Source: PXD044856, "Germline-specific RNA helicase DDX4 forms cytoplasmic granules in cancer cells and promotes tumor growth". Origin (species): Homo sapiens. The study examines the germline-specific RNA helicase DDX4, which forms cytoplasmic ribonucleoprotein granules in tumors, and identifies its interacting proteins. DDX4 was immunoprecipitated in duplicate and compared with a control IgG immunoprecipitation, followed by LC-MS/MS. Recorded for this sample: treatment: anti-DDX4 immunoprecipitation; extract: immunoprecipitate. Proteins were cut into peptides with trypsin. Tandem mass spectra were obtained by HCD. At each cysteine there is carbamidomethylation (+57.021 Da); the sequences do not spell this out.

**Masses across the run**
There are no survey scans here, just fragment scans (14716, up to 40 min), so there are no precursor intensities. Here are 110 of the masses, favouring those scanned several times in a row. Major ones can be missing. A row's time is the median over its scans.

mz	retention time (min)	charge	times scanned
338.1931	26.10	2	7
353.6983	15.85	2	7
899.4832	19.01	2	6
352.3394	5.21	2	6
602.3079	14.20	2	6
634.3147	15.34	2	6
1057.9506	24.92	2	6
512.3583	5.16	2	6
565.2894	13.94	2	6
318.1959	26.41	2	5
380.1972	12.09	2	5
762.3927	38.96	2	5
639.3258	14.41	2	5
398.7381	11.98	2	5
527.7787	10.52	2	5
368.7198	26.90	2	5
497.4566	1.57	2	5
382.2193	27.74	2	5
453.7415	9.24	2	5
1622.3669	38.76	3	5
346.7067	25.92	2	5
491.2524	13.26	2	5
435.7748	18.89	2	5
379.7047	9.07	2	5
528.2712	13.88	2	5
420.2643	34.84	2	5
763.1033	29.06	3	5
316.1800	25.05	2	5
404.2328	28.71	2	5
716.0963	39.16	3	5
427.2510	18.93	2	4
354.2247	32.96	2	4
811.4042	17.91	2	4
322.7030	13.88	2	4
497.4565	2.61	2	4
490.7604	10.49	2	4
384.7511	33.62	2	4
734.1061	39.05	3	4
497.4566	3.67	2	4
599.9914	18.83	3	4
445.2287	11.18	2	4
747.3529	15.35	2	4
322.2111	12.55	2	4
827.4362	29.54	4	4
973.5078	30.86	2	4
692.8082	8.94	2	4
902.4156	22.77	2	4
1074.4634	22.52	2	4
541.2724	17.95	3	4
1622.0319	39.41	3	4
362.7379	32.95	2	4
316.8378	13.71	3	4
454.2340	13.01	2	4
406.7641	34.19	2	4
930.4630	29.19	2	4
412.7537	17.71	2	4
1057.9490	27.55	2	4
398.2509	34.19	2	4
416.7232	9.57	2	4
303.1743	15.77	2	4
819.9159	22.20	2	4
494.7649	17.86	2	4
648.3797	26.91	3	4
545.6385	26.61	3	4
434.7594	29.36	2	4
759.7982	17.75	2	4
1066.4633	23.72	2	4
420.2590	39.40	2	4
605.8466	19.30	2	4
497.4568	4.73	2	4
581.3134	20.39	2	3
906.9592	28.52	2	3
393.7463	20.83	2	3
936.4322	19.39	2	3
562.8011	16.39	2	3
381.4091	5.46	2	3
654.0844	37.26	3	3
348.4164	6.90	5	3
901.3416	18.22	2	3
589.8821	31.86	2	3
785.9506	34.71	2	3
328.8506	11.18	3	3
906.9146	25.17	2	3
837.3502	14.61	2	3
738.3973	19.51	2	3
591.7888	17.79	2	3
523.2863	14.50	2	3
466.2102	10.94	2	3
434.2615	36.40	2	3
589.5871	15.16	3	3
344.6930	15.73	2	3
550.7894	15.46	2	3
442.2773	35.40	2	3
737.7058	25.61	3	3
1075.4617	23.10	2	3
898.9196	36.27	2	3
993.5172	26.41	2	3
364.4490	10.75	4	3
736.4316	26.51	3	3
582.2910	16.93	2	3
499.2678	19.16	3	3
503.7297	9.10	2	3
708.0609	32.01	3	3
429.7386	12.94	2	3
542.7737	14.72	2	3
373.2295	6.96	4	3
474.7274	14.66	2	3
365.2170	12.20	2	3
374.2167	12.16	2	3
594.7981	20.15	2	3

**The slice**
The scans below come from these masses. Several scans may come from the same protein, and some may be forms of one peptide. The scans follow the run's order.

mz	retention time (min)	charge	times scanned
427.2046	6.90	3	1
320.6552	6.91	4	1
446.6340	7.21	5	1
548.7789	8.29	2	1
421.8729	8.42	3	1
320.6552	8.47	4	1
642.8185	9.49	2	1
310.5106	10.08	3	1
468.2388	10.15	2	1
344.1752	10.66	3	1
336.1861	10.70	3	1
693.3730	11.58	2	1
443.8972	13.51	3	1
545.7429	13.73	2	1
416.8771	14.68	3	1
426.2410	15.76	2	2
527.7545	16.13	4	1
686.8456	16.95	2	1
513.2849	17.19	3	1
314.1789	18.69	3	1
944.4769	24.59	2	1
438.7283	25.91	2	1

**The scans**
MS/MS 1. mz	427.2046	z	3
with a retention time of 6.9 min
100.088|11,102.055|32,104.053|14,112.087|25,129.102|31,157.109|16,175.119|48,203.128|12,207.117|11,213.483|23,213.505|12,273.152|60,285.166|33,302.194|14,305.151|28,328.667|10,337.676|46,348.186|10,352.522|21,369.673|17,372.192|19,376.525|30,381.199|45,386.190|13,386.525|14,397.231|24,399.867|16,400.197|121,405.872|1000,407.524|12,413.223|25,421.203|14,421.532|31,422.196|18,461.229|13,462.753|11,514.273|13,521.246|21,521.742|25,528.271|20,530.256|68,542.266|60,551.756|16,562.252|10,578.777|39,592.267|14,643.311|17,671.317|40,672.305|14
Peptide call: RQQEEMM(+15.99)RR
Certainty: favoured, 80%
Could also be: RQQEEM(+15.99)MRR - outside chance, 20%
The doubt is over which residue is modified.
Protein: Non-POU domain-containing octamer-binding protein (NONO, Q15233)
Interpreted peaks (top candidate): y1+ = 175.12; y4++ = 305.15; y5++ = 369.67; y8++ = 562.25; b2+ = 285.17; b3+ = 413.22; b3++ = 207.12; b4+ = 542.27; b5+ = 671.32; y1-H2O+ = 157.11; y3-NH3+ = 461.23; y4-NH3+ = 592.27; y4-CH4SO++ = 273.15; y5-CH4SO++ = 337.68; y8-CH4SO++ = 530.26; a4+ = 514.27; a5+ = 643.31; parent-CH4SO+++ = 405.87; parent-H2O+++ = 421.20; parent-NH3+++ = 421.53; imm(E) = 102.06; imm(M) = 104.05; imm(R-NH3) = 112.09

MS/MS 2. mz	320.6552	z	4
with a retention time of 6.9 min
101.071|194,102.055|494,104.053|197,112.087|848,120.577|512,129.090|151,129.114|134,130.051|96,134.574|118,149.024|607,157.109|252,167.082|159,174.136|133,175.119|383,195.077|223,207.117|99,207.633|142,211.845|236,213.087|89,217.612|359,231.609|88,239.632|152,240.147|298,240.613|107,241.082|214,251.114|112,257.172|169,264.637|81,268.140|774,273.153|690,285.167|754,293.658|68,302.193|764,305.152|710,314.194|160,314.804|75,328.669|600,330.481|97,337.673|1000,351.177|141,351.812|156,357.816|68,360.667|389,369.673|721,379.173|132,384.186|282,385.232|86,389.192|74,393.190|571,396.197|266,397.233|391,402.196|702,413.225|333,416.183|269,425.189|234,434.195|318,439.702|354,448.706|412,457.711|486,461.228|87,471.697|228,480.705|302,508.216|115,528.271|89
Peptide call: RQQEEMM(+15.99)RR
Certainty: probable, 90%
Could also be: RQQEEM(+15.99)MRR - outside chance, 10%
The doubt is over which residue is modified.
Protein: Non-POU domain-containing octamer-binding protein (NONO, Q15233)
Interpreted peaks (top candidate): y1+ = 175.12; y3++ = 239.63; y4++ = 305.15; y5++ = 369.67; y6++ = 434.20; b2+ = 285.17; b3+ = 413.23; b3++ = 207.12; y1-H2O+ = 157.11; y2-NH3+ = 314.19; y3-NH3+ = 461.23; y3-CH4SO++ = 207.63; y4-CH4SO++ = 273.15; y5-CH4SO++ = 337.67; y5-H2O++ = 360.67; y6-CH4SO++ = 402.20; y6-H2O++ = 425.19; b2-NH3+ = 268.14; b2-NH3++ = 134.57; b3-NH3+ = 396.20; a1+ = 129.11; a2+ = 257.17; a3+ = 385.23; imm(Q) = 101.07; imm(E) = 102.06; imm(M) = 104.05; imm(R-NH3) = 112.09

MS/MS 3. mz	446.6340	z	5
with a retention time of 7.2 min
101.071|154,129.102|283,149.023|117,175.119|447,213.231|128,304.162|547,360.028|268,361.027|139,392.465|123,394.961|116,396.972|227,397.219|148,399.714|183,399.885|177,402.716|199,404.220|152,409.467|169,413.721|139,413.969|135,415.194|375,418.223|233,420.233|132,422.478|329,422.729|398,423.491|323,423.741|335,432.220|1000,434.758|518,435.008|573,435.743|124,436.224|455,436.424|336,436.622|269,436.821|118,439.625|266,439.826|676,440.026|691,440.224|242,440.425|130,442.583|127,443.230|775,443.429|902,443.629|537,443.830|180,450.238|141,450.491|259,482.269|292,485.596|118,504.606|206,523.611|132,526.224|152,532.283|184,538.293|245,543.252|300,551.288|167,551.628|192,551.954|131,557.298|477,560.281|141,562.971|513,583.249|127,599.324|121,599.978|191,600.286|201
Peptide call: RPRPPCAKPHKEGTGQQER
Certainty: secure, 99%
Protein: La-related protein 1 (LARP1, Q6PKG0)
Interpreted peaks: y1+ = 175.12; y2+ = 304.16; y3+ = 432.22; y4+ = 560.28; b7++ = 418.22; b8++ = 482.27; b10++ = 599.32; b10+++ = 399.89; b11+++ = 442.58; b12+++ = 485.60; b13+++ = 504.61; b14+++ = 538.29; b15+++ = 557.30; b16+++ = 599.98; y3-NH3+ = 415.19; y4-NH3+ = 543.25; parent-NH3^5 = 443.23; imm(Q) = 101.07; parent-NH3^5 iso1 = 443.43; parent-NH3^5 iso2 = 443.63; parent-NH3^5 iso3 = 443.83

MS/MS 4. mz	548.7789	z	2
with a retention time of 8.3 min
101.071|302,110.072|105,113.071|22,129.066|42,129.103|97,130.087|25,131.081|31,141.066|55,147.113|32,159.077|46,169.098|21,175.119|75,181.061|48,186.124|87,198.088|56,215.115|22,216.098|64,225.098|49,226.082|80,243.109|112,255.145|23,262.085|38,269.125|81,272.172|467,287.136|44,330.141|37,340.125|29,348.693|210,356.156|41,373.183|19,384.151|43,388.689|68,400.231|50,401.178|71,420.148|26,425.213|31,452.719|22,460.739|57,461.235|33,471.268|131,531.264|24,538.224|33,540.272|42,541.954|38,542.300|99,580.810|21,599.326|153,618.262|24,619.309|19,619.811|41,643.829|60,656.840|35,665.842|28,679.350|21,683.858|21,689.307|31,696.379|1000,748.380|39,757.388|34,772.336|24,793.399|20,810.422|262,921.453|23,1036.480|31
Peptide call: ASQNPGAAQPR
Certainty: secure, 99%
Protein: Melanoma-associated antigen D1 (MAGED1, Q9Y5V3)
Interpreted peaks: y1+ = 175.12; y2+ = 272.17; y3+ = 400.23; y4+ = 471.27; y5+ = 542.30; y6+ = 599.33; y7+ = 696.38; y7++ = 348.69; y8+ = 810.42; b2+ = 159.08; b3+ = 287.14; b4+ = 401.18; y2-NH3+ = 255.15; y7-NH3+ = 679.35; y8-NH3+ = 793.40; y9-NH3+ = 921.45; y9-NH3++ = 461.24; b2-H2O+ = 141.07; b3-H2O+ = 269.13; b4-NH3+ = 384.15; b6-NH3+ = 538.22; a2+ = 131.08; a4+ = 373.18; internal GA = 129.07; internal SQ-H2O = 198.09; internal QN-CO = 215.12; internal SQ = 216.10; internal QN = 243.11; internal SQN = 330.14; internal PGAAQ = 425.21; imm(Q) = 101.07

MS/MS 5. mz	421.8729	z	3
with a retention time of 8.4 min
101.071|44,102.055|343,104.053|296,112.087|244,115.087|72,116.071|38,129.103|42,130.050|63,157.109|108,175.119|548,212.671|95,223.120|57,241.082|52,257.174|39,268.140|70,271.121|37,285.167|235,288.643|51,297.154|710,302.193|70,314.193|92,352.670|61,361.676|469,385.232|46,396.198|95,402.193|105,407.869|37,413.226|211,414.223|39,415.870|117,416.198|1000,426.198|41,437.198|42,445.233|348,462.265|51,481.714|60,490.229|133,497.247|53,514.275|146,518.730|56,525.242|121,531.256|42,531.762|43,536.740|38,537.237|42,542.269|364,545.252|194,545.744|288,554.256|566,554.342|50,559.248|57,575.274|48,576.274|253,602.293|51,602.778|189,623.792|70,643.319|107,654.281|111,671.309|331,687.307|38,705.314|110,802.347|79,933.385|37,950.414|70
Relative to scan 2, the neutral mass is about 15.99 Da lighter. Shared peaks include that scan's b2+, b3+ and y1+. Moved by the same mass, divided by the ion's charge: that scan's y4++ to 297.15, y5++ to 361.68, y6++ to 426.20.
Peptide call: RQQEEMMRR
Certainty: secure, 99%
Protein: Non-POU domain-containing octamer-binding protein (NONO, Q15233)
Interpreted peaks: y1+ = 175.12; y3+ = 462.27; y4++ = 297.15; y5++ = 361.68; y6++ = 426.20; y7++ = 490.23; y8++ = 554.26; b2+ = 285.17; b3+ = 413.23; b4+ = 542.27; b5+ = 671.31; b6+ = 802.35; b7+ = 933.39; b8++ = 545.25; y1-H2O+ = 157.11; y2-NH3+ = 314.19; y3-NH3+ = 445.23; y3-NH3++ = 223.12; y4-NH3+ = 576.27; y4-NH3++ = 288.64; y5-NH3+ = 705.31; y5-H2O++ = 352.67; y7-NH3++ = 481.71; y8-NH3++ = 545.74; b2-NH3+ = 268.14; b3-NH3+ = 396.20; b4-NH3+ = 525.24; b5-NH3+ = 654.28; b8-NH3++ = 536.74; a2+ = 257.17; a3+ = 385.23; a4+ = 514.28; a5+ = 643.32; parent-H2O+++ = 415.87; parent-NH3+++ = 416.20; imm(Q) = 101.07; imm(E) = 102.06; imm(M) = 104.05; imm(R-NH3) = 112.09; b8-NH3++ iso1 = 537.24

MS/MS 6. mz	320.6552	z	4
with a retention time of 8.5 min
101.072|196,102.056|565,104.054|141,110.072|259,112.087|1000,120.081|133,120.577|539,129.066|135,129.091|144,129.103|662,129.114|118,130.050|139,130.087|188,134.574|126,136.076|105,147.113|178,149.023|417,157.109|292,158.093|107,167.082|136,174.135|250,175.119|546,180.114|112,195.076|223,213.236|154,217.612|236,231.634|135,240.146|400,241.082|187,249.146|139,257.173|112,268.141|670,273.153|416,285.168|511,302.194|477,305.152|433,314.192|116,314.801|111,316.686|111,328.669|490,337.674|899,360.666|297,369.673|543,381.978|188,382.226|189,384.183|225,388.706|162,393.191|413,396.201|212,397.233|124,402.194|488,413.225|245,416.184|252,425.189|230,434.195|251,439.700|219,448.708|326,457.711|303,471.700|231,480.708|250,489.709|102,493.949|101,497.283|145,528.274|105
Same precursor as scan 2, but 2 min later. A modification may sit on another residue here, which would move the fragments between the two sites. Shared peaks include that scan's b2+, b3+, y1+, y4++, y5++ and y6++.
Peptide call: RQQEEM(+15.99)MRR
Certainty: probable, 85%
Could also be: RQQEEMM(+15.99)RR - outside chance, 15%
The doubt is over which residue is modified.
Protein: Non-POU domain-containing octamer-binding protein (NONO, Q15233)
Interpreted peaks (top candidate): y1+ = 175.12; y3++ = 231.63; y4++ = 305.15; y5++ = 369.67; y6++ = 434.20; b2+ = 285.17; b3+ = 413.23; y1-H2O+ = 157.11; y1-NH3+ = 158.09; y2-NH3+ = 314.19; y4-CH4SO++ = 273.15; y5-CH4SO++ = 337.67; y5-H2O++ = 360.67; y6-CH4SO++ = 402.19; y6-H2O++ = 425.19; y7-NH3++ = 489.71; b2-NH3+ = 268.14; b2-NH3++ = 134.57; b3-NH3+ = 396.20; a1+ = 129.11; a2+ = 257.17; imm(Q) = 101.07; imm(E) = 102.06; imm(M) = 104.05; imm(R-NH3) = 112.09

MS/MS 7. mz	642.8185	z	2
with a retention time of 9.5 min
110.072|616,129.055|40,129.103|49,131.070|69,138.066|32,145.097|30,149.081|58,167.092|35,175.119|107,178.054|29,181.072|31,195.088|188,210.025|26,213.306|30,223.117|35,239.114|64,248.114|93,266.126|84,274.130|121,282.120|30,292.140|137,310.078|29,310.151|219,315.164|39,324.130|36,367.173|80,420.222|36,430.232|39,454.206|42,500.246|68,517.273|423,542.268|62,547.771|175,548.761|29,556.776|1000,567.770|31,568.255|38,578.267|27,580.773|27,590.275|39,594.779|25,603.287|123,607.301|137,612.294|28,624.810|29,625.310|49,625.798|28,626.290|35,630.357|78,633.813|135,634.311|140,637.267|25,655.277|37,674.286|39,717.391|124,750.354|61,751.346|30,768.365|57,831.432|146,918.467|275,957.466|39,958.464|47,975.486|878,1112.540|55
Peptide call: ATHGSNSLPSSAR
Certainty: secure, 99%
Protein: Disks large homolog 5 (DLG5, Q8TDM6)
Interpreted peaks: y1+ = 175.12; y4+ = 420.22; y5+ = 517.27; y6+ = 630.36; y7+ = 717.39; y8+ = 831.43; y9+ = 918.47; y10+ = 975.49; y11+ = 1112.54; y11++ = 556.78; y12++ = 607.30; b3+ = 310.15; b4+ = 367.17; b5+ = 454.21; b7+ = 655.28; b8+ = 768.37; y5-NH3+ = 500.25; y10-NH3+ = 958.46; y11-H2O++ = 547.77; b3-H2O+ = 292.14; b7-H2O+ = 637.27; b8-H2O+ = 750.35; a2+ = 145.10; parent-H2O++ = 633.81; parent-NH3++ = 634.31; internal HG-CO = 167.09; internal HG = 195.09; internal TH = 239.11; internal HGS = 282.12; internal NSL = 315.16; imm(H) = 110.07

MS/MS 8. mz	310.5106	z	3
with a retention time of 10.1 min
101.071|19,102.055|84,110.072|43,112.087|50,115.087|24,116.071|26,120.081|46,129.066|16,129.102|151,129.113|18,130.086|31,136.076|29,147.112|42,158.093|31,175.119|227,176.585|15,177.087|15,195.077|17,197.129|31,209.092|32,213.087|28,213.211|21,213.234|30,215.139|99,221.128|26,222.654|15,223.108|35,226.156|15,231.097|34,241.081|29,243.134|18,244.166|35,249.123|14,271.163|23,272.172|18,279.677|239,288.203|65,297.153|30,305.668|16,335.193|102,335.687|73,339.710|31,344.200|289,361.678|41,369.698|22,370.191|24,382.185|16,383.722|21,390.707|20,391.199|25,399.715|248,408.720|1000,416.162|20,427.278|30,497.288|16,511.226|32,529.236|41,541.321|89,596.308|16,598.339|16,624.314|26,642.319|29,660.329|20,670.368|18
Peptide call: LEENRLR
Certainty: secure, 99%
Protein: GRB10-interacting GYF protein 2 (GIGYF2, Q6Y7W6) (or a close relative)
Interpreted peaks: y1+ = 175.12; y2+ = 288.20; y3++ = 222.65; y4++ = 279.68; y5++ = 344.20; y6++ = 408.72; b2+ = 243.13; b5+ = 642.32; y1-NH3+ = 158.09; y3-NH3+ = 427.28; y4-NH3+ = 541.32; y4-NH3++ = 271.16; y5-NH3+ = 670.37; y5-H2O++ = 335.19; y5-NH3++ = 335.69; y6-H2O++ = 399.72; b5-H2O+ = 624.31; a2+ = 215.14; internal EENR = 529.24; imm(E) = 102.06; imm(R-NH3) = 112.09; imm(R) = 129.11

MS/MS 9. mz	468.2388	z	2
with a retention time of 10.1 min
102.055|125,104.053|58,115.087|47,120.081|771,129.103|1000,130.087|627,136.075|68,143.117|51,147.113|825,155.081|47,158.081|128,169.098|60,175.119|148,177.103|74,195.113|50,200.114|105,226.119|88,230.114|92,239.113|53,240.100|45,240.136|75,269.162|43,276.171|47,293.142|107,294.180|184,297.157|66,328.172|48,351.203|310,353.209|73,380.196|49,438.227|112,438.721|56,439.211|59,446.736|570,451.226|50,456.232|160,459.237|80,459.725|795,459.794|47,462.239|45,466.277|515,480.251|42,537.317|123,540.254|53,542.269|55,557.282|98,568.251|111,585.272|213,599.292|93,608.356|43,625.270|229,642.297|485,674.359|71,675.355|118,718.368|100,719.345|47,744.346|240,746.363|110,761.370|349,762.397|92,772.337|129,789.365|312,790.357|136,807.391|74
Peptide call: (+43.01)-RQQEGFK
Certainty: probable, 90%
Protein: Non-POU domain-containing octamer-binding protein (NONO, Q15233) (or a close relative)
Interpreted peaks: y1+ = 147.11; y2+ = 294.18; y3+ = 351.20; y4+ = 480.25; b1+ = 200.11; b2+ = 328.17; b3+ = 456.23; b4+ = 585.27; b4++ = 293.14; b5+ = 642.30; b6+ = 789.37; y1-H2O+ = 129.10; y1-NH3+ = 130.09; y2-H2O+ = 276.17; y4-H2O+ = 462.24; b4-NH3+ = 568.25; b5-NH3+ = 625.27; b6-NH3+ = 772.34; a4+ = 557.28; a6+ = 761.37; parent-H2O++ = 459.24; parent-NH3++ = 459.73; imm(E) = 102.06; imm(F) = 120.08

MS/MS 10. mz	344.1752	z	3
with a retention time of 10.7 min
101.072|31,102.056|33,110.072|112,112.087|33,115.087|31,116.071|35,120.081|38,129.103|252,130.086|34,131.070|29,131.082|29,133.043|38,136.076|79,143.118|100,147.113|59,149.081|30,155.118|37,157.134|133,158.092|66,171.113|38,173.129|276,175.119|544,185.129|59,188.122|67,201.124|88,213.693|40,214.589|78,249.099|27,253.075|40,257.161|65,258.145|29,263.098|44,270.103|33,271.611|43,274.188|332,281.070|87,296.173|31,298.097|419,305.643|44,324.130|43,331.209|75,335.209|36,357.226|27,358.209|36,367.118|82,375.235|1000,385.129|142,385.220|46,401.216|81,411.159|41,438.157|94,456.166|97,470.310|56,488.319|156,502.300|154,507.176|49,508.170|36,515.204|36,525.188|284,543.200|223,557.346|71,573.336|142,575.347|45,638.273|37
Peptide call: CHSASLTVR
Certainty: secure, 99%
Protein: Non-POU domain-containing octamer-binding protein (NONO, Q15233)
Interpreted peaks: y1+ = 175.12; y2+ = 274.19; y3+ = 375.24; y3++ = 188.12; y4+ = 488.32; y5+ = 575.35; b2+ = 298.10; b3+ = 385.13; b4+ = 456.17; b5+ = 543.20; y1-NH3+ = 158.09; y2-NH3+ = 257.16; y3-H2O+ = 357.23; y3-NH3+ = 358.21; y4-H2O+ = 470.31; y5-H2O+ = 557.35; b3-H2O+ = 367.12; b4-H2O+ = 438.16; b5-H2O+ = 525.19; b5-H2O++ = 263.10; b6-H2O+ = 638.27; a1+ = 133.04; a2+ = 270.10; a5+ = 515.20; internal SL-CO = 173.13; internal SL = 201.12; imm(H) = 110.07; imm(R-NH3) = 112.09

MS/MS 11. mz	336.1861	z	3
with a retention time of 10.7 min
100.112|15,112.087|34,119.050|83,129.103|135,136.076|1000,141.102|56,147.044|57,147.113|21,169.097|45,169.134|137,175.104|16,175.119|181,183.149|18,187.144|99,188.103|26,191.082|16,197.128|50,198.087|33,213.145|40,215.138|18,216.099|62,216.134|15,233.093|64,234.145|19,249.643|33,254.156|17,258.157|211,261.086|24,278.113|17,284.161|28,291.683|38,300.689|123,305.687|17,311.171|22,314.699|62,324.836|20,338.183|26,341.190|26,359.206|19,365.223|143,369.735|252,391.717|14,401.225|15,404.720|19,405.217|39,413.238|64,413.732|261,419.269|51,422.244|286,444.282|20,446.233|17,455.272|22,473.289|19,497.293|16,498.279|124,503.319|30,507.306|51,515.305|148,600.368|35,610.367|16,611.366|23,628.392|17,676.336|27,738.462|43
Peptide call: YNTLPSRR
Certainty: secure, 99%
Protein: Formin-like protein 2 (FMNL2, Q96PY5)
Interpreted peaks: y1+ = 175.12; y4+ = 515.31; y4++ = 258.16; y5+ = 628.39; y5++ = 314.70; y6++ = 365.22; y7++ = 422.24; b2+ = 278.11; b6+ = 676.34; y3-NH3+ = 401.23; y4-H2O+ = 497.29; y4-NH3+ = 498.28; y4-NH3++ = 249.64; y5-NH3+ = 611.37; y7-H2O++ = 413.24; y7-NH3++ = 413.73; b2-NH3+ = 261.09; internal TL-CO = 187.14; internal NT-CO = 188.10; internal TL-H2O = 197.13; internal NT-H2O = 198.09; internal TL = 215.14; internal NT = 216.10; imm(R-NH3) = 112.09; imm(Y) = 136.08

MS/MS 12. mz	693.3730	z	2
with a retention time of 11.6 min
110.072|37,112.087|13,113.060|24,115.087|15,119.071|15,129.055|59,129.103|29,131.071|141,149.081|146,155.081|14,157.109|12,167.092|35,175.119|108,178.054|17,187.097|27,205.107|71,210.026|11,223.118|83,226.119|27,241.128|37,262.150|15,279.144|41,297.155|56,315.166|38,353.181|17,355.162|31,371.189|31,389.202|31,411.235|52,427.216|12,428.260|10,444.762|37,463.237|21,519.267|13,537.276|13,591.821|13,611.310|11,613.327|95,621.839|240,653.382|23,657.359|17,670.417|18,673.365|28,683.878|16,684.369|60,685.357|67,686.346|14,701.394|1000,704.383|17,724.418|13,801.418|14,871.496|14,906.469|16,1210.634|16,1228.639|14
Peptide call: AAPGAEFAPNKRR isolated at M+1
Certainty: probable, 90%
Protein: Non-POU domain-containing octamer-binding protein (NONO, Q15233)
Interpreted peaks: y1+ = 175.12; y5+ = 670.42; y7++ = 444.76; y11++ = 621.84; y12++ = 657.36; b4+ = 297.16; b12+ = 1210.63; y1-H2O+ = 157.11; y5-NH3+ = 653.38; y6-NH3+ = 724.42; y7-NH3+ = 871.50; y11-NH3++ = 613.33; b4-H2O+ = 279.14; a2+ = 115.09; parent-H2O++ = 683.88; parent-NH3++ = 684.37; internal APG = 226.12; internal PGAE = 355.16; internal APNK = 411.24; imm(R-NH3) = 112.09

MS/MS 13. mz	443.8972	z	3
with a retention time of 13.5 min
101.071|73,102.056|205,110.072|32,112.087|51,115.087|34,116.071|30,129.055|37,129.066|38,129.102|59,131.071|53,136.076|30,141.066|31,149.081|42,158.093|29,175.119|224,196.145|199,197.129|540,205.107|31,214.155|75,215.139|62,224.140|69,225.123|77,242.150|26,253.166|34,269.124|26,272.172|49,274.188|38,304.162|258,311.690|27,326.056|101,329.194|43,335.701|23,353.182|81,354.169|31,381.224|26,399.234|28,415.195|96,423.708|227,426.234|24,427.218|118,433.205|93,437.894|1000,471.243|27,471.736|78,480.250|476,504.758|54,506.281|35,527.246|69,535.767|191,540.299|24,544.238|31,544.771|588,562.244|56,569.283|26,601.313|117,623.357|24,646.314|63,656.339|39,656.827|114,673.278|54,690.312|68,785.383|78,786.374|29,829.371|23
Peptide call: QLELRQEEER
Certainty: secure, 99%
Protein: Non-POU domain-containing octamer-binding protein (NONO, Q15233)
Interpreted peaks: y1+ = 175.12; y2+ = 304.16; y3+ = 433.21; y4+ = 562.24; y5+ = 690.31; y6++ = 423.71; y7++ = 480.25; y8++ = 544.77; y9++ = 601.31; b2+ = 242.15; y1-NH3+ = 158.09; y3-H2O+ = 415.20; y4-H2O+ = 544.24; y5-NH3+ = 673.28; y7-H2O++ = 471.24; y7-NH3++ = 471.74; y8-H2O++ = 535.77; b2-H2O+ = 224.14; b2-NH3+ = 225.12; b3-H2O+ = 353.18; b3-NH3+ = 354.17; b5-NH3+ = 623.36; b5-H2O++ = 311.69; b8-H2O++ = 504.76; b9-H2O++ = 569.28; a1+ = 101.07; a2+ = 214.16; parent-H2O+++ = 437.89; internal ELR-H2O = 381.22; internal ELR = 399.23; imm(E) = 102.06; imm(R-NH3) = 112.09

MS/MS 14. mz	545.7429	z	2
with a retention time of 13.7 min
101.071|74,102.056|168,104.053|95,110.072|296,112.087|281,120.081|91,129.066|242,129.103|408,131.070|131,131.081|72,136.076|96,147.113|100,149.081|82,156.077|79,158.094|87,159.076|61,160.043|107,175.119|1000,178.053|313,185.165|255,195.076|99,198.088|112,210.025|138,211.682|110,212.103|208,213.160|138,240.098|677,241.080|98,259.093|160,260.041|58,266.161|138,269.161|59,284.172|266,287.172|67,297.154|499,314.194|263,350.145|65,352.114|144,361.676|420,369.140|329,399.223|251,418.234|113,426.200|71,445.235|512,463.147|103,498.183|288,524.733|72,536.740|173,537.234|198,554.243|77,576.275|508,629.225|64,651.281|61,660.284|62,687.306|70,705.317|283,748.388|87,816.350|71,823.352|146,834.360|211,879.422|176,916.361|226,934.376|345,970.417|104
Compared with scan 5, this peptide measures about 173.13 Da lighter. The peaks in common include that scan's y1+, y4++, y5++ and y6++. Moved by the same mass: scan 5's b3+ to 240.10 (b2+ here), b4+ to 369.14 (b3+ here), b5+ to 498.18 (b4+ here), b6+ to 629.23 (b5+ here).
Peptide call: (-17.03)-QQEEMMRR
Certainty: secure, 99%
Protein: Non-POU domain-containing octamer-binding protein (NONO, Q15233)
Interpreted peaks: y1+ = 175.12; y4++ = 297.15; y5++ = 361.68; y6++ = 426.20; b2+ = 240.10; b3+ = 369.14; b4+ = 498.18; b5+ = 629.23; b7+ = 916.36; y1-NH3+ = 158.09; y2-NH3+ = 314.19; y3-NH3+ = 445.24; y4-NH3+ = 576.28; y5-NH3+ = 705.32; y6-NH3+ = 834.36; b3-NH3+ = 352.11; a2+ = 212.10; parent-H2O++ = 536.74; parent-NH3++ = 537.23; internal EE-H2O = 241.08; internal EE = 259.09; imm(Q) = 101.07; imm(E) = 102.06; imm(M) = 104.05; imm(R-NH3) = 112.09

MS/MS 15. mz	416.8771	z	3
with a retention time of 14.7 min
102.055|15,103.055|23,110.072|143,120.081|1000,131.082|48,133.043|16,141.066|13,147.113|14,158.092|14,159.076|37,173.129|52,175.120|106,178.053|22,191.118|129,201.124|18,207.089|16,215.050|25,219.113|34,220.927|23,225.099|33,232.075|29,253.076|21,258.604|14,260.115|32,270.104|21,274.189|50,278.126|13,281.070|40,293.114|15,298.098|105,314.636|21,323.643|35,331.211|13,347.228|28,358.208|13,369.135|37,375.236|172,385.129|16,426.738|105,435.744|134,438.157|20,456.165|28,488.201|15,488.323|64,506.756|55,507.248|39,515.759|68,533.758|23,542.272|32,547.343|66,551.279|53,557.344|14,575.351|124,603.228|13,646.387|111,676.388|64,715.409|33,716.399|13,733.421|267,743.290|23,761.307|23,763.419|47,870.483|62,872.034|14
Compared with scan 10, the neutral mass is about 218.11 Da heavier. Recurring here: scan 10's y1+, y2+, y3+, y4+ and y5+. Shifted by that mass: that scan's b3+ to 603.23 (b5+ here), b5+ to 761.31 (b7+ here).
Peptide call: FACHSASLTVR
Certainty: secure, 99%
Protein: Non-POU domain-containing octamer-binding protein (NONO, Q15233)
Interpreted peaks: y1+ = 175.12; y2+ = 274.19; y3+ = 375.24; y4+ = 488.32; y5+ = 575.35; y6+ = 646.39; y7+ = 733.42; y8+ = 870.48; y8++ = 435.74; y9++ = 515.76; y10++ = 551.28; b2+ = 219.11; b4++ = 258.60; b5+ = 603.23; b7+ = 761.31; y1-NH3+ = 158.09; y3-NH3+ = 358.21; y5-H2O+ = 557.34; y7-H2O+ = 715.41; y7-NH3+ = 716.40; y8-H2O++ = 426.74; y9-H2O++ = 506.76; y9-NH3++ = 507.25; y10-H2O++ = 542.27; b5-H2O++ = 293.11; b7-H2O+ = 743.29; a2+ = 191.12; internal SA-CO = 131.08; internal SA-H2O = 141.07; internal SA = 159.08; internal SL-CO = 173.13; internal SL = 201.12; internal HS-H2O = 207.09; internal HS = 225.10; internal AC = 232.08; internal CH-CO = 270.10; internal CH = 298.10; internal ACH = 369.14; internal CHS = 385.13; internal ACHS = 456.17; imm(H) = 110.07; imm(F) = 120.08; imm(C(cam)) = 133.04

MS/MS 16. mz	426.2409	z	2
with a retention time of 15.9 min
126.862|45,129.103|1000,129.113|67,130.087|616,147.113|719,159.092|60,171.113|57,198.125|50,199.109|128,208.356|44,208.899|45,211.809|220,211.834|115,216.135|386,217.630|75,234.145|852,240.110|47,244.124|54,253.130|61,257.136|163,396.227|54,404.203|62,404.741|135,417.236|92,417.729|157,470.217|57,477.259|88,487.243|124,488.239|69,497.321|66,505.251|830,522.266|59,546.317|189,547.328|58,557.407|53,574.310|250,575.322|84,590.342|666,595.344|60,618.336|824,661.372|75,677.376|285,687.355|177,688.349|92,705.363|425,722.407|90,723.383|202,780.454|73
Peptide call: (+43.01)-GRFTISK
Certainty: probable, 85%
Interpreted peaks: y1+ = 147.11; y2+ = 234.15; y5+ = 595.34; b2+ = 257.14; b3+ = 404.20; b4+ = 505.25; b4++ = 253.13; b5+ = 618.34; b6+ = 705.36; y1-H2O+ = 129.10; y1-NH3+ = 130.09; y2-H2O+ = 216.14; b2-NH3+ = 240.11; b4-H2O+ = 487.24; b4-H2O++ = 244.12; b6-H2O+ = 687.36; b6-NH3+ = 688.35; a4+ = 477.26; a5+ = 590.34; a6+ = 677.38; parent-H2O++ = 417.24; parent-NH3++ = 417.73; imm(R) = 129.11

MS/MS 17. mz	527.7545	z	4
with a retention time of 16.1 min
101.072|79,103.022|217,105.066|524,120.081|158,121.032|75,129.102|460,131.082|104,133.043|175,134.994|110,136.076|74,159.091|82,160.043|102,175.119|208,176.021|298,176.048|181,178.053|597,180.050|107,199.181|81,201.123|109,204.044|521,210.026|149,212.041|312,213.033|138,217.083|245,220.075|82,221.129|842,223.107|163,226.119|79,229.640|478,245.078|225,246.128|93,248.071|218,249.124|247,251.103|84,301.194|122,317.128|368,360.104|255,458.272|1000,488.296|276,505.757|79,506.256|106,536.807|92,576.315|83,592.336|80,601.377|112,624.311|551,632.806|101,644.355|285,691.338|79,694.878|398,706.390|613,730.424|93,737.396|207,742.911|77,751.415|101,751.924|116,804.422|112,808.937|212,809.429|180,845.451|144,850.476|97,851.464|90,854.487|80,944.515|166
Peptide call: SCDEDLTSQKVDELGQKR
Certainty: secure, 99%
Protein: Disks large homolog 5 (DLG5, Q8TDM6)
Interpreted peaks: y1+ = 175.12; y4+ = 488.30; y5+ = 601.38; y5++ = 301.19; y6+ = 730.42; y7+ = 845.45; y8+ = 944.52; y9++ = 536.81; y11++ = 644.36; y12++ = 694.88; y13++ = 751.42; y14++ = 808.94; b2+ = 248.07; y10-NH3++ = 592.34; y13-NH3++ = 742.91; a2+ = 220.08; imm(Q) = 101.07; imm(C(cam)) = 133.04

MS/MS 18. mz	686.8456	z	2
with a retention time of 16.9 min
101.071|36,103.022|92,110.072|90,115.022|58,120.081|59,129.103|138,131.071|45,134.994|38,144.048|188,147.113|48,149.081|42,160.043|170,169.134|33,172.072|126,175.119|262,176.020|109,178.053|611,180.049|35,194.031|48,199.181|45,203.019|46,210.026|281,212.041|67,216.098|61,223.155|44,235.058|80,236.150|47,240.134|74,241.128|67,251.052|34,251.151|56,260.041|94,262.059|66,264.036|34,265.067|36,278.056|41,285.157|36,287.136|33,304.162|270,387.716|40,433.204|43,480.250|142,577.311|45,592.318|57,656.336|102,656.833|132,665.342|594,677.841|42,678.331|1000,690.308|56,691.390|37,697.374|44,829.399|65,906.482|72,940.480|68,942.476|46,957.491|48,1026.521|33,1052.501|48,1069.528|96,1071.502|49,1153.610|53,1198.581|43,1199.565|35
Compared with scan 13, this peptide measures about 43.01 Da heavier. Shared peaks include that scan's y1+, y2+, y3+, y5+ and y7++. Shifted by that mass: scan 13's b2+ to 285.16.
Peptide call: (+43.01)-QLELRQEEER
Certainty: probable, 90%
Protein: Non-POU domain-containing octamer-binding protein (NONO, Q15233)
Interpreted peaks: y1+ = 175.12; y2+ = 304.16; y3+ = 433.20; y5+ = 690.31; y7++ = 480.25; b1+ = 172.07; b2+ = 285.16; b7+ = 940.48; b8+ = 1069.53; b9+ = 1198.58; y2-NH3+ = 287.14; y8-NH3+ = 1071.50; b8-NH3+ = 1052.50; parent-H2O++ = 677.84; parent-NH3++ = 678.33; imm(Q) = 101.07

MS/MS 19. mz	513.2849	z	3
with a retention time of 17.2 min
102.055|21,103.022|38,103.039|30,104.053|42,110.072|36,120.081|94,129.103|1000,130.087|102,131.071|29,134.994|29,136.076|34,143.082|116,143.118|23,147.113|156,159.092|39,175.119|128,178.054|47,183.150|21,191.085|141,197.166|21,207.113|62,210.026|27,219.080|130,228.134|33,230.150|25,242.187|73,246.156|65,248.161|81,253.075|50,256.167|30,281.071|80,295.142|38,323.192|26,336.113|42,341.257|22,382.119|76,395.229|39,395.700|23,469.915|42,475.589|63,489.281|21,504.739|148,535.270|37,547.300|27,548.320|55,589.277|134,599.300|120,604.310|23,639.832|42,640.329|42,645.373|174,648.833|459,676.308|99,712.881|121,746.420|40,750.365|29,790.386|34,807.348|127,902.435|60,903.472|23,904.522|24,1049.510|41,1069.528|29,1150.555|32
Peptide call: LKVQYRPEEFTK
Certainty: secure, 99%
Protein: Disks large homolog 5 (DLG5, Q8TDM6)
Interpreted peaks: y1+ = 147.11; y2+ = 248.16; y3+ = 395.23; y6+ = 750.37; y8+ = 1069.53; y8++ = 535.27; y9++ = 599.30; y10++ = 648.83; y11++ = 712.88; y11+++ = 475.59; b2+ = 242.19; b3+ = 341.26; y1-H2O+ = 129.10; y1-NH3+ = 130.09; y2-H2O+ = 230.15; y10-H2O++ = 639.83; internal VQYR = 547.30; imm(E) = 102.06; imm(F) = 120.08; imm(Y) = 136.08; y10-H2O++ iso1 = 640.33

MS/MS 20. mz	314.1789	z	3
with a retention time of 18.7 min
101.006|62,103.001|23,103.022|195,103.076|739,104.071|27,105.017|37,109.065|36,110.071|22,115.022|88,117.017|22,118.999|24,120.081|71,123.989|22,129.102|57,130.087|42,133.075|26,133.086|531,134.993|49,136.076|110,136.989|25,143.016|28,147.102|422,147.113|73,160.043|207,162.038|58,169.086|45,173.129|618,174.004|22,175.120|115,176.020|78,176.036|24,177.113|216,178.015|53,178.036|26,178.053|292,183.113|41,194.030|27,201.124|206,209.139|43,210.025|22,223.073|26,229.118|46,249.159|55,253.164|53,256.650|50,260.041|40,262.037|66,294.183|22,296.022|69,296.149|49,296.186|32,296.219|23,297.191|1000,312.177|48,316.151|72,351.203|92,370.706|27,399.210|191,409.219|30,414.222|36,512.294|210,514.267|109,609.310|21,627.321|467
Peptide call: LSLDLSHR
Certainty: secure, 99%
Protein: Disks large homolog 5 (DLG5, Q8TDM6)
Interpreted peaks: y1+ = 175.12; y2+ = 312.18; y3+ = 399.21; y4+ = 512.29; y4++ = 256.65; y5+ = 627.32; y6++ = 370.71; y7++ = 414.22; b2+ = 201.12; y5-H2O+ = 609.31; b2-H2O+ = 183.11; a2+ = 173.13; internal SLD = 316.15; imm(H) = 110.07

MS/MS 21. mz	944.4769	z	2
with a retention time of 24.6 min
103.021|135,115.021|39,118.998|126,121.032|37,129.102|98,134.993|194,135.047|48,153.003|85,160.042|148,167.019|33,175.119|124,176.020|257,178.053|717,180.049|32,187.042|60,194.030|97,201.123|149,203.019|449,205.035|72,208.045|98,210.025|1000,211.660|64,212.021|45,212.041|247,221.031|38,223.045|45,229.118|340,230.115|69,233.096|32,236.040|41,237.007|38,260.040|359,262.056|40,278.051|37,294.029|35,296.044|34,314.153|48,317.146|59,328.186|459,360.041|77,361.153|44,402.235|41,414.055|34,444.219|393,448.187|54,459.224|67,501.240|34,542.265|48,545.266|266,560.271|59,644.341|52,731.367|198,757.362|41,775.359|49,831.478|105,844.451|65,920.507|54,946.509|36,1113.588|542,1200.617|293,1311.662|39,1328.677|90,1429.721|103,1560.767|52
Peptide call: not identified

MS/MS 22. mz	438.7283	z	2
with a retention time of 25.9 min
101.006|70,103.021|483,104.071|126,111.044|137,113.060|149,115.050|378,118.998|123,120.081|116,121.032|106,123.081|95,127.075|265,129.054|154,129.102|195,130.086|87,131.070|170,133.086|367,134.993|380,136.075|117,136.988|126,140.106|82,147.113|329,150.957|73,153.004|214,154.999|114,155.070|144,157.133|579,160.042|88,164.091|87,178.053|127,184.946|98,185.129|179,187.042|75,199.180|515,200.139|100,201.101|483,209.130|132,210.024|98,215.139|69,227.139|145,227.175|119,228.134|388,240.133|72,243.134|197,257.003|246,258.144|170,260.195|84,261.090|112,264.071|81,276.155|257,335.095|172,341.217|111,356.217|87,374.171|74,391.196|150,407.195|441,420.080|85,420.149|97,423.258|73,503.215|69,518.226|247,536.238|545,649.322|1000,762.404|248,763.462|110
Peptide call: (+43.01)-ALIEMEK
Certainty: probable, 90%
Protein: Non-POU domain-containing octamer-binding protein (NONO, Q15233)
Interpreted peaks: y1+ = 147.11; y2+ = 276.16; y3+ = 407.20; y4+ = 536.24; y5+ = 649.32; y6+ = 762.40; b1+ = 115.05; b2+ = 228.13; b3+ = 341.22; y1-H2O+ = 129.10; y1-NH3+ = 130.09; y2-H2O+ = 258.14; y4-H2O+ = 518.23; a2+ = 200.14; internal LIE = 356.22; internal IEM = 374.17; internal IEME = 503.22

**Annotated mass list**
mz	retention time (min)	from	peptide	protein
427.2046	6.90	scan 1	RQQEEMM(+15.99)RR (site uncertain)	NONO
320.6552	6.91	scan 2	RQQEEMM(+15.99)RR (site uncertain)	NONO
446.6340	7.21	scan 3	RPRPPCAKPHKEGTGQQER	LARP1
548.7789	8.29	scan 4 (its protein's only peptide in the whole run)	ASQNPGAAQPR	MAGED1 (rests on one peptide)
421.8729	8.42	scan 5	RQQEEMMRR	NONO
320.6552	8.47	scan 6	RQQEEM(+15.99)MRR (site uncertain)	NONO
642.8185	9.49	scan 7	ATHGSNSLPSSAR	DLG5
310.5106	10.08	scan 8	LEENRLR	GIGYF2 (or a close relative)
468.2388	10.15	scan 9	(+43.01)-RQQEGFK	NONO (or a close relative)
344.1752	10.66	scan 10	CHSASLTVR	NONO
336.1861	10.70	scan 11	YNTLPSRR	FMNL2
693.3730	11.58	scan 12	AAPGAEFAPNKRR isolated at M+1	NONO
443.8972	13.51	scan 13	QLELRQEEER	NONO
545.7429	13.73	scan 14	(-17.03)-QQEEMMRR	NONO
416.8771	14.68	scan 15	FACHSASLTVR	NONO
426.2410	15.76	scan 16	(+43.01)-GRFTISK	-
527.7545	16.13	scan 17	SCDEDLTSQKVDELGQKR	DLG5
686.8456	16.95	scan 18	(+43.01)-QLELRQEEER	NONO
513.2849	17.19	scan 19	LKVQYRPEEFTK	DLG5
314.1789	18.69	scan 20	LSLDLSHR	DLG5
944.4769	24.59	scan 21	not assigned	-
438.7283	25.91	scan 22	(+43.01)-ALIEMEK	NONO

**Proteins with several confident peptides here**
- Scans 1, 2, 5, 6, 9, 10, 12, 13, 14, 15, 18 and 22: 8 peptides of Non-POU domain-containing octamer-binding protein (NONO, Q15233). These scans cover residues 143-153, 273-279, 339-348, 357-371 and 457-469 of its 471 residues. 1 of the peptides could also come from a close relative.
- Scans 7, 17, 19 and 20: 4 peptides of Disks large homolog 5 (DLG5, Q8TDM6). These scans cover residues 1093-1110, 1231-1238, 1248-1260 and 1576-1587 of its 1919 residues.